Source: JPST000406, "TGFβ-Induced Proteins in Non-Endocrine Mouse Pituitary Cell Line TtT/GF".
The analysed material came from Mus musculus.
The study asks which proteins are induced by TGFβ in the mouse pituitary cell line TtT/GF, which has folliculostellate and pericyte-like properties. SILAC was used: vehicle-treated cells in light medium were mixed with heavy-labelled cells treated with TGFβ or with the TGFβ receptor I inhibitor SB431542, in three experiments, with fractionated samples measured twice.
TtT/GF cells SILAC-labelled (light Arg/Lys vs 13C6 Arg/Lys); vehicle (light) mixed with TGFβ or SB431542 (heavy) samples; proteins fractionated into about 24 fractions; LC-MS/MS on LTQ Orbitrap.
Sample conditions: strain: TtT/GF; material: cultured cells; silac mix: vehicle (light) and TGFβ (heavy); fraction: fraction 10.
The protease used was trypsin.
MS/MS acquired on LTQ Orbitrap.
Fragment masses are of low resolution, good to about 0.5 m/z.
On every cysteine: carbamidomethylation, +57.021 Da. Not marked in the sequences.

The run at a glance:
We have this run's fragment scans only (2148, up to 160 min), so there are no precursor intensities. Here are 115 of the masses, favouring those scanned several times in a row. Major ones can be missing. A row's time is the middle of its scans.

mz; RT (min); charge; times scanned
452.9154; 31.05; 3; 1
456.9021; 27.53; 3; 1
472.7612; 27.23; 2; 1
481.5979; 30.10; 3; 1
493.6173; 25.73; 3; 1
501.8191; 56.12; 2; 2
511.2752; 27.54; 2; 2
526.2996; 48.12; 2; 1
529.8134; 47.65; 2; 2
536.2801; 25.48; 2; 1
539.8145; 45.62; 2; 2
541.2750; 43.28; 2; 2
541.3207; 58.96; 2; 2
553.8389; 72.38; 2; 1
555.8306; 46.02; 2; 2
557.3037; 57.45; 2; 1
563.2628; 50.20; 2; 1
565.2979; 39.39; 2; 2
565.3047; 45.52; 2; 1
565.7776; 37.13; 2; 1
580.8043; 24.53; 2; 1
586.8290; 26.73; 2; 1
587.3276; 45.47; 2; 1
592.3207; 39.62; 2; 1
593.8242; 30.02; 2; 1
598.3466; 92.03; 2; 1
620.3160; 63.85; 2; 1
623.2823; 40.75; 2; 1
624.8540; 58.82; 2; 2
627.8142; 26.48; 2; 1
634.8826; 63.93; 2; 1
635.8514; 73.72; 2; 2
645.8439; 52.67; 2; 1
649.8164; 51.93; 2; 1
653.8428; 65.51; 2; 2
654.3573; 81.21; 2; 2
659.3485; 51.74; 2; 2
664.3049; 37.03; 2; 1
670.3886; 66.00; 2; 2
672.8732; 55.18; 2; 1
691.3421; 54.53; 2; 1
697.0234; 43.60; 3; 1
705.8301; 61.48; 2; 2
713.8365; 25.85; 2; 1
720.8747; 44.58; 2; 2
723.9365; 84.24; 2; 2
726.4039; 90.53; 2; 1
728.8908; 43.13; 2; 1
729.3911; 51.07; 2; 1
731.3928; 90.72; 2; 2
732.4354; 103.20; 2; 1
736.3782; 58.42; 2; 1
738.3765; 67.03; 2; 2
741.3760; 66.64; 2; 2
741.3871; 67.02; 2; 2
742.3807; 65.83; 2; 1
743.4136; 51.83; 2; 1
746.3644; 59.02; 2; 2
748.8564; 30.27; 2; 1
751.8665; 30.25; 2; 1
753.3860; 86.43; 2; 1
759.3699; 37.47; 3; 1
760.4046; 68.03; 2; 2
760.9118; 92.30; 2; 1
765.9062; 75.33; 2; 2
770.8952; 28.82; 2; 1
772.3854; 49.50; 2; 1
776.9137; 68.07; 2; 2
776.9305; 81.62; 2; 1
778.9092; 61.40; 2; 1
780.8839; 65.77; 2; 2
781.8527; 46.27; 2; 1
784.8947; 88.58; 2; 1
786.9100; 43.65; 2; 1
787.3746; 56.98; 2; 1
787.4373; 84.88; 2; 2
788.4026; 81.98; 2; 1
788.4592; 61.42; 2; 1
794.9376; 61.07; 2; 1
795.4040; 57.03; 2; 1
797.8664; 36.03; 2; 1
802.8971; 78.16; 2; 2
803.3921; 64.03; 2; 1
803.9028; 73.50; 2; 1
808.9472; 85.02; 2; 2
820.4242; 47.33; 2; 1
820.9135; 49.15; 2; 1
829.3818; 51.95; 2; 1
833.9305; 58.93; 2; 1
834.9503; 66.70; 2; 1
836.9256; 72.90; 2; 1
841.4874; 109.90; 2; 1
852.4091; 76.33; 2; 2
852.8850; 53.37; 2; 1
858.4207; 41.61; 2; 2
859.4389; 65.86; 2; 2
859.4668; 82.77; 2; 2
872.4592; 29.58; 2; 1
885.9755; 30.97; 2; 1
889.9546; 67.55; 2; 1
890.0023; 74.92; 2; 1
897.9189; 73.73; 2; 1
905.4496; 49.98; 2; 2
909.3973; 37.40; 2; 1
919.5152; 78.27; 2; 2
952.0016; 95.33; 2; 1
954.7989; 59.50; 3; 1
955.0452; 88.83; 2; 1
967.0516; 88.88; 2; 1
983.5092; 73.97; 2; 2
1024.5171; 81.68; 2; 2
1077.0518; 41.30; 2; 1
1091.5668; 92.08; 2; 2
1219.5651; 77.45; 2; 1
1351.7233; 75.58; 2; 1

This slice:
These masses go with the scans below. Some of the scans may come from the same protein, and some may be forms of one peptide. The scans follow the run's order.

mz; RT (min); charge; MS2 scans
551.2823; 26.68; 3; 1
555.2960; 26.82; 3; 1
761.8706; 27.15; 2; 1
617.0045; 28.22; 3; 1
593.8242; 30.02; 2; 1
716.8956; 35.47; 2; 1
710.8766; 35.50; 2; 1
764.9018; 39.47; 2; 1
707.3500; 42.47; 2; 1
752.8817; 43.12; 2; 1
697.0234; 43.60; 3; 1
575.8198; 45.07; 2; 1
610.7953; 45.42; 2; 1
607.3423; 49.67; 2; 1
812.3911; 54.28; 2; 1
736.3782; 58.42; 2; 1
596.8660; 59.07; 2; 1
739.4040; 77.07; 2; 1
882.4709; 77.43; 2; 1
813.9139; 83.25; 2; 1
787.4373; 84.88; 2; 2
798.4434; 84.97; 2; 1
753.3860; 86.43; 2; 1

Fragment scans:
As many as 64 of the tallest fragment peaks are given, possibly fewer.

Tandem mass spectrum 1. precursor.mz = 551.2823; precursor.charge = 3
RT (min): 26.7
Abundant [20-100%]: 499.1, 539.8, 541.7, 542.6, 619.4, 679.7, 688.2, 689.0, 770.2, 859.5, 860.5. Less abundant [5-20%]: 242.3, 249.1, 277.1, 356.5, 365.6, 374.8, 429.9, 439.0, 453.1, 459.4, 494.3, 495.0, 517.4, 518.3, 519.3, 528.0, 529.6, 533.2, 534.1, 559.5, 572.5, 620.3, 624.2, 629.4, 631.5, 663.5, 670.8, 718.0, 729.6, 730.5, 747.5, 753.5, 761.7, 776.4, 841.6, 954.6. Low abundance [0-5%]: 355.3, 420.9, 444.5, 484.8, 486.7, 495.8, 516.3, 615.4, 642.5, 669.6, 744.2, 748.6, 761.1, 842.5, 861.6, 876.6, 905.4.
Matched peaks: 355.3 y3, 518.3 y4, 619.4 y5, 747.5 y6, 876.6 y7, 624.2 y10 2+, 688.2 y11 2+, 770.2 y12 2+, 277.1 b2, 663.5 b5, 776.4 b6, 905.4 b7, 718.0 b11 2+, 753.5 b12 2+, 516.3 b4-H2O, 249.1 a2, 519.3 y4 iso1, 620.3 y5 iso1, 748.6 y6 iso1
Assignment: LYKEELEQTYHAK - 0.99

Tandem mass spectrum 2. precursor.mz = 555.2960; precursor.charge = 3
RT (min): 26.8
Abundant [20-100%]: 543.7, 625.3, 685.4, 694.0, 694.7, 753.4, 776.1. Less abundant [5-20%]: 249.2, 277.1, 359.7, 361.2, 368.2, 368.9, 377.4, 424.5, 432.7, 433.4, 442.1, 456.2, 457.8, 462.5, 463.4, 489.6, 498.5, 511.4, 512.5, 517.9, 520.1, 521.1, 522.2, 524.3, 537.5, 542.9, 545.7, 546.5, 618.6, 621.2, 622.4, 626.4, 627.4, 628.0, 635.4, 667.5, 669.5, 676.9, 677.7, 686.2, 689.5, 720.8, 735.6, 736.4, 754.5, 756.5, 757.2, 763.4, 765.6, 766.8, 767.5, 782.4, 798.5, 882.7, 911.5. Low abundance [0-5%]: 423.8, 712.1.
Relative to scan 1, the neutral mass is about 12.04 Da heavier. The peaks in common include that scan's b2. Moved by the same mass, divided by the ion's charge: that scan's y11 2+ to 694.7, y12 2+ to 776.1.
Matched peaks: 361.2 y3, 524.3 y4, 625.3 y5, 753.4 y6, 377.4 y6 2+, 498.5 y8 2+, 627.4 y10 2+, 694.7 y11 2+, 776.1 y12 2+, 277.1 b2, 669.5 b5, 782.4 b6, 911.5 b7, 520.1 b8 2+, 720.8 b11 2+, 756.5 b12 2+, 685.4 y11-H2O 2+, 249.2 a2, 626.4 y5 iso1, 754.5 y6 iso1
Assignment: LYK(+6)EELEQTYHAK(+6) - 0.99

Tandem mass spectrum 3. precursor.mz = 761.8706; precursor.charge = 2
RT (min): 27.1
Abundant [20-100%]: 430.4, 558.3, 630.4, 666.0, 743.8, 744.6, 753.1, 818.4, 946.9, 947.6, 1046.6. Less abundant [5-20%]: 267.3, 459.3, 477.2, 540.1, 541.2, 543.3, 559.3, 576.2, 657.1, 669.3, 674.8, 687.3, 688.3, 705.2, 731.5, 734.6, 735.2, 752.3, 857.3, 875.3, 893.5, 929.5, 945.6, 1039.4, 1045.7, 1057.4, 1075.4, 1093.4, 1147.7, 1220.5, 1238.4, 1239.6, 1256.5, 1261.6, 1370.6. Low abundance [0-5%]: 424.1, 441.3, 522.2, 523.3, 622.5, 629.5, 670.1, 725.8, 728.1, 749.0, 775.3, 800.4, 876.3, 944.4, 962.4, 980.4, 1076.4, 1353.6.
Matched peaks: 267.3 y2, 430.4 y3, 543.3 y4, 630.4 y5, 731.5 y6, 818.4 y7, 947.6 y8, 1046.6 y9, 1147.7 y10, 1261.6 y11, 674.8 y12 2+, 477.2 b5, 576.2 b6, 705.2 b7, 893.5 b9, 980.4 b10, 1093.4 b11, 1256.5 b12, 1370.6 b13, 800.4 y7-H2O, 929.5 y8-H2O, 666.0 y12-H2O 2+, 459.3 b5-H2O, 558.3 b6-H2O, 687.3 b7-H2O, 775.3 b8-NH3, 962.4 b10-H2O, 1075.4 b11-H2O, 1353.6 b13-NH3, 753.1 prec-H2O 2+, 1076.4 b11-H2O iso1
Assignment: SSSNTVESTSLYNK(+6) - 0.99

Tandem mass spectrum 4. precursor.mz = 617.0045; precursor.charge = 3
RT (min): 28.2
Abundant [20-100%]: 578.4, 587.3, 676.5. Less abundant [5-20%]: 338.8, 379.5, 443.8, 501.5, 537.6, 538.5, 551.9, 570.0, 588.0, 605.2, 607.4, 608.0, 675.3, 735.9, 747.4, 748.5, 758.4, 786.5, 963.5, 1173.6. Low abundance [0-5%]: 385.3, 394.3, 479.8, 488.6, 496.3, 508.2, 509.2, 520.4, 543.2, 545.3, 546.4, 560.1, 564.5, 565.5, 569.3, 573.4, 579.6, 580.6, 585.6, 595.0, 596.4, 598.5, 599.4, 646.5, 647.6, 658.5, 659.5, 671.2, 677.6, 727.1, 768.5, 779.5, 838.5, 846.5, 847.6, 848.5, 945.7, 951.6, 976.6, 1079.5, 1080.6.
Matched peaks: 676.5 y6, 338.8 y6 2+, 747.4 y7, 848.5 y8, 963.5 y9, 758.4 b7, 443.8 b8 2+, 501.5 b9 2+, 551.9 b10 2+, 587.3 b11 2+, 735.9 b14 2+, 786.5 b15 2+, 658.5 y6-H2O, 537.6 y10-H2O 2+, 578.4 b11-H2O 2+, 677.6 y6 iso1, 748.5 y7 iso1
Assignment: QR(+6)PASLVQDTAPAETPR(+6) - 0.99

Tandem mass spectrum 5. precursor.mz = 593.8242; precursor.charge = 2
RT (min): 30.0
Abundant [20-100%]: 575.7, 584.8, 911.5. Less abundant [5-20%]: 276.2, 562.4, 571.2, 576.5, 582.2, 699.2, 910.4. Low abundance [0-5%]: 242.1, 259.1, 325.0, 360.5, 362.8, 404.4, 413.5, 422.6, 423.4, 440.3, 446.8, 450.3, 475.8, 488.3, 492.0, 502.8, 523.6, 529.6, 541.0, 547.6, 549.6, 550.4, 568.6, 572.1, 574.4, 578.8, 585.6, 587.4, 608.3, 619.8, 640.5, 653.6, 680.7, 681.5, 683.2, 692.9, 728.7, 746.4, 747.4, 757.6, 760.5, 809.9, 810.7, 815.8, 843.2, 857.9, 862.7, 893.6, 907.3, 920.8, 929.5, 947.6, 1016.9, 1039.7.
Matched peaks: 440.3 y4, 681.5 y6, 810.7 y7, 911.5 y8, 1039.7 y9, 276.2 b2, 947.6 b8, 550.4 y5-H2O, 893.6 y8-H2O, 259.1 b2-NH3, 584.8 prec-H2O 2+
Assignment: FQTEIQTVSK(+6) - 0.99

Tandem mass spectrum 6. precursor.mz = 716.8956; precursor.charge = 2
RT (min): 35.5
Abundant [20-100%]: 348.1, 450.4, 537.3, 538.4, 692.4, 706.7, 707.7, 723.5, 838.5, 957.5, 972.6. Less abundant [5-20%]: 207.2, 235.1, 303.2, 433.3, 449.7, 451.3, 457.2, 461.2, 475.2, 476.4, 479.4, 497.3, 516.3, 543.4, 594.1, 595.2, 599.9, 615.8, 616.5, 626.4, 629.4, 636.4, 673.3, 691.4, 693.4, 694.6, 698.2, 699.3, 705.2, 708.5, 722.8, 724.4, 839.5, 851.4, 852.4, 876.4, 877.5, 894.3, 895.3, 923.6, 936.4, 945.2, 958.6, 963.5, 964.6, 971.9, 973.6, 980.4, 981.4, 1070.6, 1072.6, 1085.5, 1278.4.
Matched peaks: 497.3 y4, 626.4 y5, 723.5 y6, 838.5 y7, 972.6 y8, 1085.5 y9, 543.4 y9 2+, 599.9 y10 2+, 673.3 y11 2+, 235.1 b2, 348.1 b3, 461.2 b4, 595.2 b5, 936.4 b8, 479.4 y4-H2O, 705.2 y6-H2O, 692.4 b6-H2O, 207.2 a2, 433.3 a4, 707.7 prec-H2O 2+, 724.4 y6 iso1, 839.5 y7 iso1, 973.6 y8 iso1
Assignment: SFLLK(+6)DPETSQR(+6) - 0.99

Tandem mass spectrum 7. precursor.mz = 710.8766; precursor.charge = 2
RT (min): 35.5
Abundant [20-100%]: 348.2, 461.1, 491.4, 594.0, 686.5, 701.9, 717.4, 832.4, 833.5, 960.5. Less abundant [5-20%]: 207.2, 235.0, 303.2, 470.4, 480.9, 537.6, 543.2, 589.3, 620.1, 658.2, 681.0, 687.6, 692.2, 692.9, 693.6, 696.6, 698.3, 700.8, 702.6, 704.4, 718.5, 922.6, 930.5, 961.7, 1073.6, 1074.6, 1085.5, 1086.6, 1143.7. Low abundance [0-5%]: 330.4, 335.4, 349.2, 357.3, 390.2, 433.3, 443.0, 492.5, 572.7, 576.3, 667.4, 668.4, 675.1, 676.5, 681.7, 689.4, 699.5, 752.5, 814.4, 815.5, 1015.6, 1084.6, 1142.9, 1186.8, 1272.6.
Compared with scan 6, this peptide measures about 12.04 Da lighter. Recurring here: that scan's b2 and b3. Moved by the same mass, divided by the ion's charge: that scan's y8 to 960.5, y9 to 1073.6, y9 2+ to 537.6, y10 2+ to 594.0, y11 2+ to 667.4.
Matched peaks: 303.2 y2, 390.2 y3, 491.4 y4, 717.4 y6, 832.4 y7, 960.5 y8, 480.9 y8 2+, 1073.6 y9, 537.6 y9 2+, 1186.8 y10, 594.0 y10 2+, 667.4 y11 2+, 235.0 b2, 348.2 b3, 589.3 b5, 704.4 b6, 930.5 b8, 814.4 y7-H2O, 686.5 b6-H2O, 207.2 a2, 433.3 a4, 676.5 a6, 701.9 prec-H2O 2+, 492.5 y4 iso1, 687.6 b6-H2O iso1, 718.5 y6 iso1, 833.5 y7 iso1, 961.7 y8 iso1, 1074.6 y9 iso1
Assignment: SFLLKDPETSQR - 0.99

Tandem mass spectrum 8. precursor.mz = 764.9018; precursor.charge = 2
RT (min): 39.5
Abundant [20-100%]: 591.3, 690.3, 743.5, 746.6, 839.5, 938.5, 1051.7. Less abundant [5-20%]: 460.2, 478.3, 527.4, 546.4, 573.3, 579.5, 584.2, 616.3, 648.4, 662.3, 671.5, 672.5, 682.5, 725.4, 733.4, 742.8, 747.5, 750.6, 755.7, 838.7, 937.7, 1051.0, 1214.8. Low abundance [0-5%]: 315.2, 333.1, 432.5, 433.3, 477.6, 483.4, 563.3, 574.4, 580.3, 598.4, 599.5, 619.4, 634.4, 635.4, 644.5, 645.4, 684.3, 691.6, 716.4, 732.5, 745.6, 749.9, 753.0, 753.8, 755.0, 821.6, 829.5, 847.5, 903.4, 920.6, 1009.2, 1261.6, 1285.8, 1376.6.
Matched peaks: 527.4 y5, 584.2 y6, 671.5 y7, 839.5 y9, 938.5 y10, 1051.7 y11, 1214.8 y12, 1285.8 y13, 315.2 b4, 478.3 b5, 591.3 b6, 690.3 b7, 1261.6 b14, 1376.6 b15, 750.6 y8-H2O, 821.6 y9-H2O, 920.6 y10-H2O, 460.2 b5-H2O, 573.3 b6-H2O, 672.5 b7-H2O, 743.5 b8-H2O, 563.3 a6, 662.3 a7, 755.7 prec-H2O 2+, 574.4 b6-H2O iso1
Assignment: SGVAYIVAPSGSTADK(+6) - 0.99

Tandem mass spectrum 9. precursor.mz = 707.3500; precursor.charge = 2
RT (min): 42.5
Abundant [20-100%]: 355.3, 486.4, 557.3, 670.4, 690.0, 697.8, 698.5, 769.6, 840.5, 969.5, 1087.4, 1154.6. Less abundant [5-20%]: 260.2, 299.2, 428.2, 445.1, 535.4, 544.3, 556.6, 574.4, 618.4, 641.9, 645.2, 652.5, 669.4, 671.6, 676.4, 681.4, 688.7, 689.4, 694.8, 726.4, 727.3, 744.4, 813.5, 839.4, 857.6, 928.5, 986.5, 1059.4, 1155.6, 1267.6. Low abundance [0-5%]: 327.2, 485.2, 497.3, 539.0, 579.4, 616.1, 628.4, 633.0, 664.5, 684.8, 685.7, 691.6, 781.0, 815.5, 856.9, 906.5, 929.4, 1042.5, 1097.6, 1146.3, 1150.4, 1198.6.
Matched peaks: 355.3 y3, 486.4 y4, 557.3 y5, 670.4 y6, 769.6 y7, 840.5 y8, 969.5 y9, 1097.6 y10, 1154.6 y11, 641.9 y12 2+, 260.2 b2, 445.1 b4, 574.4 b5, 645.2 b6, 744.4 b7, 857.6 b8, 928.5 b9, 1059.4 b10, 652.5 y6-H2O, 299.2 b3-H2O, 428.2 b4-NH3, 628.4 b6-NH3, 726.4 b7-H2O, 727.3 b7-NH3, 839.4 b8-H2O, 1042.5 b10-NH3, 698.5 prec-H2O 2+, 671.6 y6 iso1, 929.4 b9 iso1, 1155.6 y11 iso1
Assignment: MQGQEAVLAMSSR(+6) - 0.99

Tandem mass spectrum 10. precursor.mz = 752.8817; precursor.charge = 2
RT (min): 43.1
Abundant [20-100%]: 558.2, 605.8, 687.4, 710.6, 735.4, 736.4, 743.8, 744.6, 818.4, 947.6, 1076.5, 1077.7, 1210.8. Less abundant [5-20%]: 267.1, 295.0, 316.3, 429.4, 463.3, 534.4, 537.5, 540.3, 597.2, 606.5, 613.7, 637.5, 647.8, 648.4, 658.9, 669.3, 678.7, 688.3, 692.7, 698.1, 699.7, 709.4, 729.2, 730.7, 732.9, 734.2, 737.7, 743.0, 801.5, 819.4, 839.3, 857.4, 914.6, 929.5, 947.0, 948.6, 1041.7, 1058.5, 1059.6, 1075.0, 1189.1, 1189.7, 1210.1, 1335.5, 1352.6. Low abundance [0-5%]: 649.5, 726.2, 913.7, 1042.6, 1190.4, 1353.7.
Matched peaks: 316.3 y2, 463.3 y3, 534.4 y4, 648.4 y5, 818.4 y7, 947.6 y8, 1076.5 y9, 1210.8 y10, 605.8 y10 2+, 295.0 b2, 429.4 b3, 558.2 b4, 857.4 b7, 1189.7 b10, 1352.6 b11, 801.5 y7-NH3, 929.5 y8-H2O, 1058.5 y9-H2O, 540.3 b4-H2O, 669.3 b5-H2O, 726.2 b6-H2O, 839.3 b7-H2O, 1335.5 b11-NH3, 267.1 a2, 687.4 b5 or y11 2+, 743.8 prec-H2O 2+, 649.5 y5 iso1, 819.4 y7 iso1, 948.6 y8 iso1, 1077.7 y9 iso1, 1353.7 b11 iso1
Assignment: MYK(+6)EEGLNAFYK(+6) - 0.99

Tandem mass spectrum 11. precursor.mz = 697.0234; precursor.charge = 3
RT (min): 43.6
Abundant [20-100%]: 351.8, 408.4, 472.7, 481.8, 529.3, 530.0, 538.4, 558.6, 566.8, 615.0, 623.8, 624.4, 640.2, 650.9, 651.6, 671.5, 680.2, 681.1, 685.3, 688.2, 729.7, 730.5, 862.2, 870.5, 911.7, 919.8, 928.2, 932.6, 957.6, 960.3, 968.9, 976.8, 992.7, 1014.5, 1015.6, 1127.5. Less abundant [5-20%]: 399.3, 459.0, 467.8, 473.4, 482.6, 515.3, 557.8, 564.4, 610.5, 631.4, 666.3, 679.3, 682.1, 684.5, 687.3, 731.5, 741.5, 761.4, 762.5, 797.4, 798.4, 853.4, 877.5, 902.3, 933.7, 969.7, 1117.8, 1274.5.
Matched peaks: 730.5 y6, 957.6 y8, 1014.5 y9, 1127.5 y10, 564.4 y10 2+, 1274.5 y11, 870.5 y15 2+, 928.2 y16 2+, 976.8 y17 2+, 651.6 y17 3+, 351.8 b6 2+, 408.4 b7 2+, 481.8 b8 2+, 538.4 b9 2+, 566.8 b10 2+, 623.8 b11 2+, 680.2 b12 2+, 862.2 b15 2+, 911.7 b16 2+, 968.9 b17 2+, 529.3 b9-H2O 2+, 557.8 b10-H2O 2+, 615.0 b11-H2O 2+, 671.5 b12-H2O 2+, 797.4 b14 2+ or b7-H2O, 731.5 y6 iso1, 1015.6 y9 iso1
Assignment: HPDSHQLFIGNLPHEVDK(+6) - 0.99

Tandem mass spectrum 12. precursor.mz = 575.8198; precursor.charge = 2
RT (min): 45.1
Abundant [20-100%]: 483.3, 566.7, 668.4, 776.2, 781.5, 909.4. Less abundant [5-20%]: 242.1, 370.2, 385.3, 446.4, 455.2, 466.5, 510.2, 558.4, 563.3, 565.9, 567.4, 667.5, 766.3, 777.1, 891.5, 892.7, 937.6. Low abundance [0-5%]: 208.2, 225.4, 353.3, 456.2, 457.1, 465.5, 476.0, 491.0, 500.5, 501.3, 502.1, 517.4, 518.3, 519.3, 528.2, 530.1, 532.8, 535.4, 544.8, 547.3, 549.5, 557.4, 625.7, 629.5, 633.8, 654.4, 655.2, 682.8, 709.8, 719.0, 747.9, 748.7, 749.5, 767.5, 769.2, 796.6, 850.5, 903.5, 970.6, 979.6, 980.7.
Matched peaks: 385.3 y3, 668.4 y6, 781.5 y7, 909.4 y8, 519.3 y9 2+, 242.1 b2, 370.2 b3, 483.3 b4, 766.3 b7, 970.6 b9, 891.5 y8-H2O, 563.3 b5-NH3, 455.2 y8 2+ or a4, 566.7 prec-H2O 2+, 767.5 b7 iso1
Assignment: LQQLPADFGR(+6) - 0.99

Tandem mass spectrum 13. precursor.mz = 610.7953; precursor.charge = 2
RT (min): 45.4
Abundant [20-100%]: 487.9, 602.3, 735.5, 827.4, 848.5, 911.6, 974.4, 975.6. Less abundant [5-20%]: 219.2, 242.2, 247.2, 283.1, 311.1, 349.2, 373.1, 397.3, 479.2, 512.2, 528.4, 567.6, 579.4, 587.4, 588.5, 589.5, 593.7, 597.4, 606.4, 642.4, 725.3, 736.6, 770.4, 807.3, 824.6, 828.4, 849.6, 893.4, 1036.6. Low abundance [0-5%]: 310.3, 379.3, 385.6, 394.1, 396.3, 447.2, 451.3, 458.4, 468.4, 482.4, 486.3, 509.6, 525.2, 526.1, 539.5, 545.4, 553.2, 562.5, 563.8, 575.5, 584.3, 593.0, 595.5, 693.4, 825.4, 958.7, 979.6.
Matched peaks: 310.3 y2, 397.3 y3, 528.4 y4, 642.4 y5, 770.4 y6, 827.4 y7, 974.4 y8, 487.9 y8 2+, 247.2 b2, 451.3 b4, 579.4 b5, 693.4 b6, 824.6 b7, 911.6 b8, 379.3 y3-H2O, 893.4 b8-H2O, 219.2 a2, 602.3 prec-H2O 2+, 825.4 b7 iso1, 828.4 y7 iso1, 975.6 y8 iso1
Assignment: FVFGQNMSER(+6) - 0.99

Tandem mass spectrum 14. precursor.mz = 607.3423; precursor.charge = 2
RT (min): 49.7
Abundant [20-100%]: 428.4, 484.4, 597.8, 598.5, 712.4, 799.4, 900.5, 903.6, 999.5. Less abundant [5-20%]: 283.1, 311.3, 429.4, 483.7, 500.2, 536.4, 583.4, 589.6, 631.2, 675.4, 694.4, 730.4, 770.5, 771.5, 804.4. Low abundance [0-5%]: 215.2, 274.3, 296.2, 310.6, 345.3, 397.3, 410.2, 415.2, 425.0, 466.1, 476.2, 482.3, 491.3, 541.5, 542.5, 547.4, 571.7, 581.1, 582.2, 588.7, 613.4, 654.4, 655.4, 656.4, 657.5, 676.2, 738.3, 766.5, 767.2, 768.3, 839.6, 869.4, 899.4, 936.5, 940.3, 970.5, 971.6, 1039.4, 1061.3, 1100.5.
Matched peaks: 484.4 y4, 583.4 y5, 712.4 y6, 799.4 y7, 900.5 y8, 999.5 y9, 1100.5 y10, 215.2 b2, 415.2 b4, 631.2 b6, 730.4 b7, 694.4 y6-H2O, 296.2 b3-H2O, 397.3 b4-H2O, 613.4 b6-H2O, 598.5 prec-H2O 2+
Assignment: ITVTSEVPFSK(+6) - 0.99

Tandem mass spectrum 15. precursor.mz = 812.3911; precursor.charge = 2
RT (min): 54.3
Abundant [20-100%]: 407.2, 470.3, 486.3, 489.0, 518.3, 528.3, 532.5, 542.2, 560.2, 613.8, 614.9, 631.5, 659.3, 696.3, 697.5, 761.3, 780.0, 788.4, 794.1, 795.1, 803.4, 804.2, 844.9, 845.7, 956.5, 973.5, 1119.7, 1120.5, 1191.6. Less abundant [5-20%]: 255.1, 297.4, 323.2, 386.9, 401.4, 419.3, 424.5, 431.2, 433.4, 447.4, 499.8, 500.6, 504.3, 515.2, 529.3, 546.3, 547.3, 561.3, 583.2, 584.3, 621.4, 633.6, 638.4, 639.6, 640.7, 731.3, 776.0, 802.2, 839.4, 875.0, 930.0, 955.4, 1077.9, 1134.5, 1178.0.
Matched peaks: 731.3 y6, 788.4 y7, 845.7 y8, 973.5 y9, 1120.5 y10, 1191.6 y11, 433.4 b4, 504.3 b5, 956.5 y9-NH3, 486.3 b5-H2O, 803.4 prec-H2O 2+
Assignment: TPSFAFQGGSNTEFK(+6) - 0.90

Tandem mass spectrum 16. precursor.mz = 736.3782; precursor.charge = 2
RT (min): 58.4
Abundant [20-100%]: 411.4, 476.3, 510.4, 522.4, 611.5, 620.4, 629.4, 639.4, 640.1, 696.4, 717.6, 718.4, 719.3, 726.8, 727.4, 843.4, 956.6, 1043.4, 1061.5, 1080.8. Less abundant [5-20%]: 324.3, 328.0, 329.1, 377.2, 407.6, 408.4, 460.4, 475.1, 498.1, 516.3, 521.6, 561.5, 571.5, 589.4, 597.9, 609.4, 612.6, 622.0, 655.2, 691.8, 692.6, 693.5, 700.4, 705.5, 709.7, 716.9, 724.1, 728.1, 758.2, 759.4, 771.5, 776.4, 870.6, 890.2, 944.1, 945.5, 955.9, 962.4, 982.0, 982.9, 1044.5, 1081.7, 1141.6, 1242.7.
Matched peaks: 324.3 y3, 411.4 y4, 510.4 y5, 609.4 y6, 696.4 y7, 843.4 y8, 956.6 y9, 1141.6 y11, 571.5 y11 2+, 1242.7 y12, 622.0 y12 2+, 516.3 b5, 629.4 b6, 776.4 b7, 962.4 b9, 1061.5 b10, 498.1 b5-H2O, 945.5 b9-NH3, 727.4 prec-H2O 2+
Assignment: DNTGQIFSVVSNGK(+6) - 0.99

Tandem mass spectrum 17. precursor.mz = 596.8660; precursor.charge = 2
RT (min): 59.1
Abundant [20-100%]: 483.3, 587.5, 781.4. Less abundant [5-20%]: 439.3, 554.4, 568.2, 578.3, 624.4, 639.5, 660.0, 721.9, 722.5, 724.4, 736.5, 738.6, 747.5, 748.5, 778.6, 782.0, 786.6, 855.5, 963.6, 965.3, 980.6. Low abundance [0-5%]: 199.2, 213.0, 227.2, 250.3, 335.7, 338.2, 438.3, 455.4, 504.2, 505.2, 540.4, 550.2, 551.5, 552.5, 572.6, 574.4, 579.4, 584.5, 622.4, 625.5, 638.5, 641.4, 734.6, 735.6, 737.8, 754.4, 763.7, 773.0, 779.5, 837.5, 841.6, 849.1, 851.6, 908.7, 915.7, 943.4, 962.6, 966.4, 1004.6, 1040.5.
Matched peaks: 338.2 y3, 439.3 y4, 552.5 y5, 639.5 y6, 738.6 y7, 851.6 y8, 980.6 y9, 213.0 b2, 455.4 b4, 554.4 b5, 641.4 b6, 754.4 b7, 855.5 b8, 622.4 y6-NH3, 962.6 y9-H2O, 963.6 y9-NH3, 736.5 b7-H2O, 837.5 b8-H2O, 908.7 b9-H2O, 587.5 prec-H2O 2+
Assignment: VLELVSITANK(+6) - 0.99

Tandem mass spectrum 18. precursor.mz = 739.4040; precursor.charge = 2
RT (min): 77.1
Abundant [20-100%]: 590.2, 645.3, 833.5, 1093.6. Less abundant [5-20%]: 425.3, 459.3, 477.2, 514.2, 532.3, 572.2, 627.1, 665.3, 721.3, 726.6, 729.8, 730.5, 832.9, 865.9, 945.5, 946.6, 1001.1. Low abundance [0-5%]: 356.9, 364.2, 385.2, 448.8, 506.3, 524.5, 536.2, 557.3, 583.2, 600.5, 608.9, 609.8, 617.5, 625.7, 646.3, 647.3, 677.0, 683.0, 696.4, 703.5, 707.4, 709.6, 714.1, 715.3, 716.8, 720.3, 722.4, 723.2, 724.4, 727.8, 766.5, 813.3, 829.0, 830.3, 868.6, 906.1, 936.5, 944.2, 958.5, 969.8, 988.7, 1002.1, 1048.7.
Matched peaks: 665.3 y6, 833.5 y8, 946.6 y9, 1093.6 y10, 385.2 b4, 532.3 b5, 645.3 b6, 813.3 b8, 514.2 b5-H2O, 724.4 b7-H2O, 617.5 a6, 646.3 b6 iso1
Assignment: DLGVFIPAPMAQGR(+6) - 0.45

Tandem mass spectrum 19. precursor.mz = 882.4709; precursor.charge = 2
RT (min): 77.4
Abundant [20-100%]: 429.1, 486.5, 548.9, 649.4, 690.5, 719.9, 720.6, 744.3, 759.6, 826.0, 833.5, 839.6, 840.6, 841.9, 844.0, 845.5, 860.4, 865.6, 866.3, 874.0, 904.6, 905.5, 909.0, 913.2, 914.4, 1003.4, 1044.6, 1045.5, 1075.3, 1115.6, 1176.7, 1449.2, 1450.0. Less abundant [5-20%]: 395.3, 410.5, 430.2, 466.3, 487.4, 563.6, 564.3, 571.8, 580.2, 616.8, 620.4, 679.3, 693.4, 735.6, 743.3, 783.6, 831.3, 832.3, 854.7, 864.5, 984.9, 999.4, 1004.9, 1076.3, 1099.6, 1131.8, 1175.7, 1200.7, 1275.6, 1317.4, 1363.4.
Matched peaks: 429.1 y3, 486.5 y4, 649.4 y5, 720.6 y6, 833.5 y7, 904.6 y8, 1003.4 y9, 1175.7 y11, 826.0 y15 2+, 690.5 b6, 860.4 b8, 1044.6 b10, 1115.6 b11, 743.3 b7-H2O, 744.3 b7-NH3, 1045.5 b10 iso1
Assignment: LMNETTAVALAYGIYK(+6) - 0.99

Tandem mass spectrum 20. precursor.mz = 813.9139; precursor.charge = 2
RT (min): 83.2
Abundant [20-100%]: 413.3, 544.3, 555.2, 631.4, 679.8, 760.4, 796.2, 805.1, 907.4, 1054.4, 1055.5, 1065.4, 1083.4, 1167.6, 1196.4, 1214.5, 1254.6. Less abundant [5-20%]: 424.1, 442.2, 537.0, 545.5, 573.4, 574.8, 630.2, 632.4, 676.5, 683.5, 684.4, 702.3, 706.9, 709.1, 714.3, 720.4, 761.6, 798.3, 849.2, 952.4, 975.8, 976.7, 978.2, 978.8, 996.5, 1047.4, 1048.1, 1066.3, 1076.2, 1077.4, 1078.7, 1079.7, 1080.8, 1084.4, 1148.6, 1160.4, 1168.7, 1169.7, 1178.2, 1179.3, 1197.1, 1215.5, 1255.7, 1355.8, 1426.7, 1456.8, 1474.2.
Matched peaks: 413.3 y3, 544.3 y4, 631.4 y5, 760.4 y6, 907.4 y7, 1054.4 y8, 1167.6 y9, 1254.6 y10, 1355.8 y11, 1426.7 y12, 573.4 b6, 720.4 b7, 996.5 b9, 1083.4 b10, 1214.5 b11, 442.2 b5-H2O, 555.2 b6-H2O, 805.1 prec-H2O 2+, 632.4 y5 iso1, 1055.5 y8 iso1, 1084.4 b10 iso1, 1168.7 y9 iso1, 1215.5 b11 iso1, 1255.7 y10 iso1
Assignment: ISATSIFFESMPYK(+6) - 0.99

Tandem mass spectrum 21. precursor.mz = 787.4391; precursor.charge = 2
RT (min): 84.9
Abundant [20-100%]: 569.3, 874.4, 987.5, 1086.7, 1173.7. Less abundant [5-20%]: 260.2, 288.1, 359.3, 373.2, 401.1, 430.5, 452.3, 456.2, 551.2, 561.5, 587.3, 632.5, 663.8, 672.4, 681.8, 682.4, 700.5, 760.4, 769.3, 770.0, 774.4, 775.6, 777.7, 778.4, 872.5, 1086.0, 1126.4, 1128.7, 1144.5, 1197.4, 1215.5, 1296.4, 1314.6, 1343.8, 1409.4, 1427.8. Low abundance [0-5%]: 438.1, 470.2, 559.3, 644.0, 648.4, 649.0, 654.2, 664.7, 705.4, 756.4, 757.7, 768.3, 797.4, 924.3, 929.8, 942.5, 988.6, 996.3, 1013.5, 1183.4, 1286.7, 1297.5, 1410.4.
Matched peaks: 359.3 y3, 430.5 y4, 561.5 y5, 632.5 y6, 760.4 y7, 874.4 y8, 987.5 y9, 1086.7 y10, 1173.7 y11, 644.0 y12 2+, 1343.8 y13, 288.1 b3, 401.1 b4, 587.3 b6, 700.5 b7, 942.5 b9, 1013.5 b10, 1144.5 b11, 1215.5 b12, 1314.6 b13, 1427.8 b14, 470.2 b5-H2O, 569.3 b6-H2O, 682.4 b7-H2O, 797.4 b8-NH3, 1126.4 b11-H2O, 373.2 a4, 559.3 a6, 672.4 y13 2+ or a7, 778.4 prec-H2O 2+, 988.6 y9 iso1
Assignment: TEGLSVLNQAMAVIK - 0.90

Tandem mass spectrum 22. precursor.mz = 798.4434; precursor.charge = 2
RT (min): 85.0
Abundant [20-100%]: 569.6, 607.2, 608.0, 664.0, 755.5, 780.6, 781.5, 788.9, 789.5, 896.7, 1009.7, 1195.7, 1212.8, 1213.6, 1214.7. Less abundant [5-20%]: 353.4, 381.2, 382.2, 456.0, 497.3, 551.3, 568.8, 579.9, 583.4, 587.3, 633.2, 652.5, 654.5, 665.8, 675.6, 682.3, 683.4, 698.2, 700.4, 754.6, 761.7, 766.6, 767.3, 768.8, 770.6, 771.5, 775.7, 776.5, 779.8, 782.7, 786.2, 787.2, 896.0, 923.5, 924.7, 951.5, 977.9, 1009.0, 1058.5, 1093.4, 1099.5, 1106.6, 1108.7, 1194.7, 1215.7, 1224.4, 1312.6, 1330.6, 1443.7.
Against scan 21, the neutral mass is about 22.01 Da heavier. The peaks in common include scan 21's b6 and b7. Moved by the same mass: scan 21's y5 to 583.4, y6 to 654.5, y8 to 896.7, y9 to 1009.7, y10 to 1108.7.
Matched peaks: 583.4 y5, 654.5 y6, 896.7 y8, 1009.7 y9, 1108.7 y10, 1195.7 y11, 587.3 b6, 700.4 b7, 1443.7 b14, 1213.6 b12-H2O, 1312.6 b13-H2O, 789.5 prec-H2O 2+, 1214.7 b12-H2O iso1
Assignment: TEGLSVLNQAM(ox)AVIK(+6) - 0.99

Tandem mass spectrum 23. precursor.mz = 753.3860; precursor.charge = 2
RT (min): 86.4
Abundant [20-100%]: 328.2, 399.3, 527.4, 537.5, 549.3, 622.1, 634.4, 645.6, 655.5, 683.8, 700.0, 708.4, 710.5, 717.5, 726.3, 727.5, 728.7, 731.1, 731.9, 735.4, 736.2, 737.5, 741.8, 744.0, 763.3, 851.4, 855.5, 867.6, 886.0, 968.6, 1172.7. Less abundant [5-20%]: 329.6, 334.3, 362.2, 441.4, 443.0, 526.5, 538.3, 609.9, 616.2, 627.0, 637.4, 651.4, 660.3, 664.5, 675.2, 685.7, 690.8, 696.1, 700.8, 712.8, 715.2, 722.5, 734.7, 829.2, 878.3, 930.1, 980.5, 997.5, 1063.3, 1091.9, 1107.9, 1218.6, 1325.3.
Matched peaks: 328.2 y2, 399.3 y3, 527.4 y4, 655.5 y5, 726.3 y6, 855.5 y7, 968.6 y8, 1172.7 y10, 334.3 b2, 538.3 b4, 651.4 b5, 851.4 b7, 637.4 y5-H2O, 744.0 prec-H2O 2+
Assignment: WFGFLEAQQAFR(+6) - 0.99

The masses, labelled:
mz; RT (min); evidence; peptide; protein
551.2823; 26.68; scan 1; LYKEELEQTYHAK; Lmnb1
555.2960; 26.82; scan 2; LYK(+6)EELEQTYHAK(+6); Lmnb1
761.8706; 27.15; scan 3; SSSNTVESTSLYNK(+6); Eprs1
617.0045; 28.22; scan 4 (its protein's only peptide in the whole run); QR(+6)PASLVQDTAPAETPR(+6); Hmox1 (rests on one peptide)
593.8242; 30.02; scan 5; FQTEIQTVSK(+6); Dars1
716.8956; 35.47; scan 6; SFLLK(+6)DPETSQR(+6); Shmt2
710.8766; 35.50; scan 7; SFLLKDPETSQR; Shmt2
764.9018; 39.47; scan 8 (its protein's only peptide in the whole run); SGVAYIVAPSGSTADK(+6); Atic (rests on one peptide)
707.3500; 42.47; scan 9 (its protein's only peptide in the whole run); MQGQEAVLAMSSR(+6); Sf3b3 (rests on one peptide)
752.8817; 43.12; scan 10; MYK(+6)EEGLNAFYK(+6); Slc25a3
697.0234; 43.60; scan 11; HPDSHQLFIGNLPHEVDK(+6); G3bp1
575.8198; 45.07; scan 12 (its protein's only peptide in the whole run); LQQLPADFGR(+6); Lrrc59 (rests on one peptide)
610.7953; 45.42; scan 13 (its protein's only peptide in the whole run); FVFGQNMSER(+6); Ranbp3 (rests on one peptide)
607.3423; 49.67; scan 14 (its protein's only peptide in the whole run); ITVTSEVPFSK(+6); Rpl22 (rests on one peptide)
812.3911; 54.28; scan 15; TPSFAFQGGSNTEFK(+6); Ranbp2
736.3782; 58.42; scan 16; DNTGQIFSVVSNGK(+6); Thbs1
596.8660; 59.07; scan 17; VLELVSITANK(+6); Shmt2
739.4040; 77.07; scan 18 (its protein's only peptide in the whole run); DLGVFIPAPMAQGR(+6) (only a guess); Eif4g2, if the peptide is right (rests on one peptide)
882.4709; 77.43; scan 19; LMNETTAVALAYGIYK(+6); Hspa4 (or a close relative)
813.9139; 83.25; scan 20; ISATSIFFESMPYK(+6); Shmt2 (or a close relative)
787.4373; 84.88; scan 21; TEGLSVLNQAMAVIK; Eif2s1
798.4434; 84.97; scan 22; TEGLSVLNQAM(ox)AVIK(+6); Eif2s1
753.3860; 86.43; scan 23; WFGFLEAQQAFR(+6); Eprs1

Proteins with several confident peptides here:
- Scans 3 and 23: 2 peptides of Bifunctional glutamate/proline--tRNA ligase (Eprs1, Q8CGC7). These scans cover residues 150-161 and 816-829 of its 1512 residues.
- Scans 6, 7, 17 and 20: 3 peptides of Serine hydroxymethyltransferase, mitochondrial (Shmt2, Q9CZN7). These scans cover residues 183-196, 399-409 and 470-481 of its 504 residues. 1 of the peptides could also come from a close relative.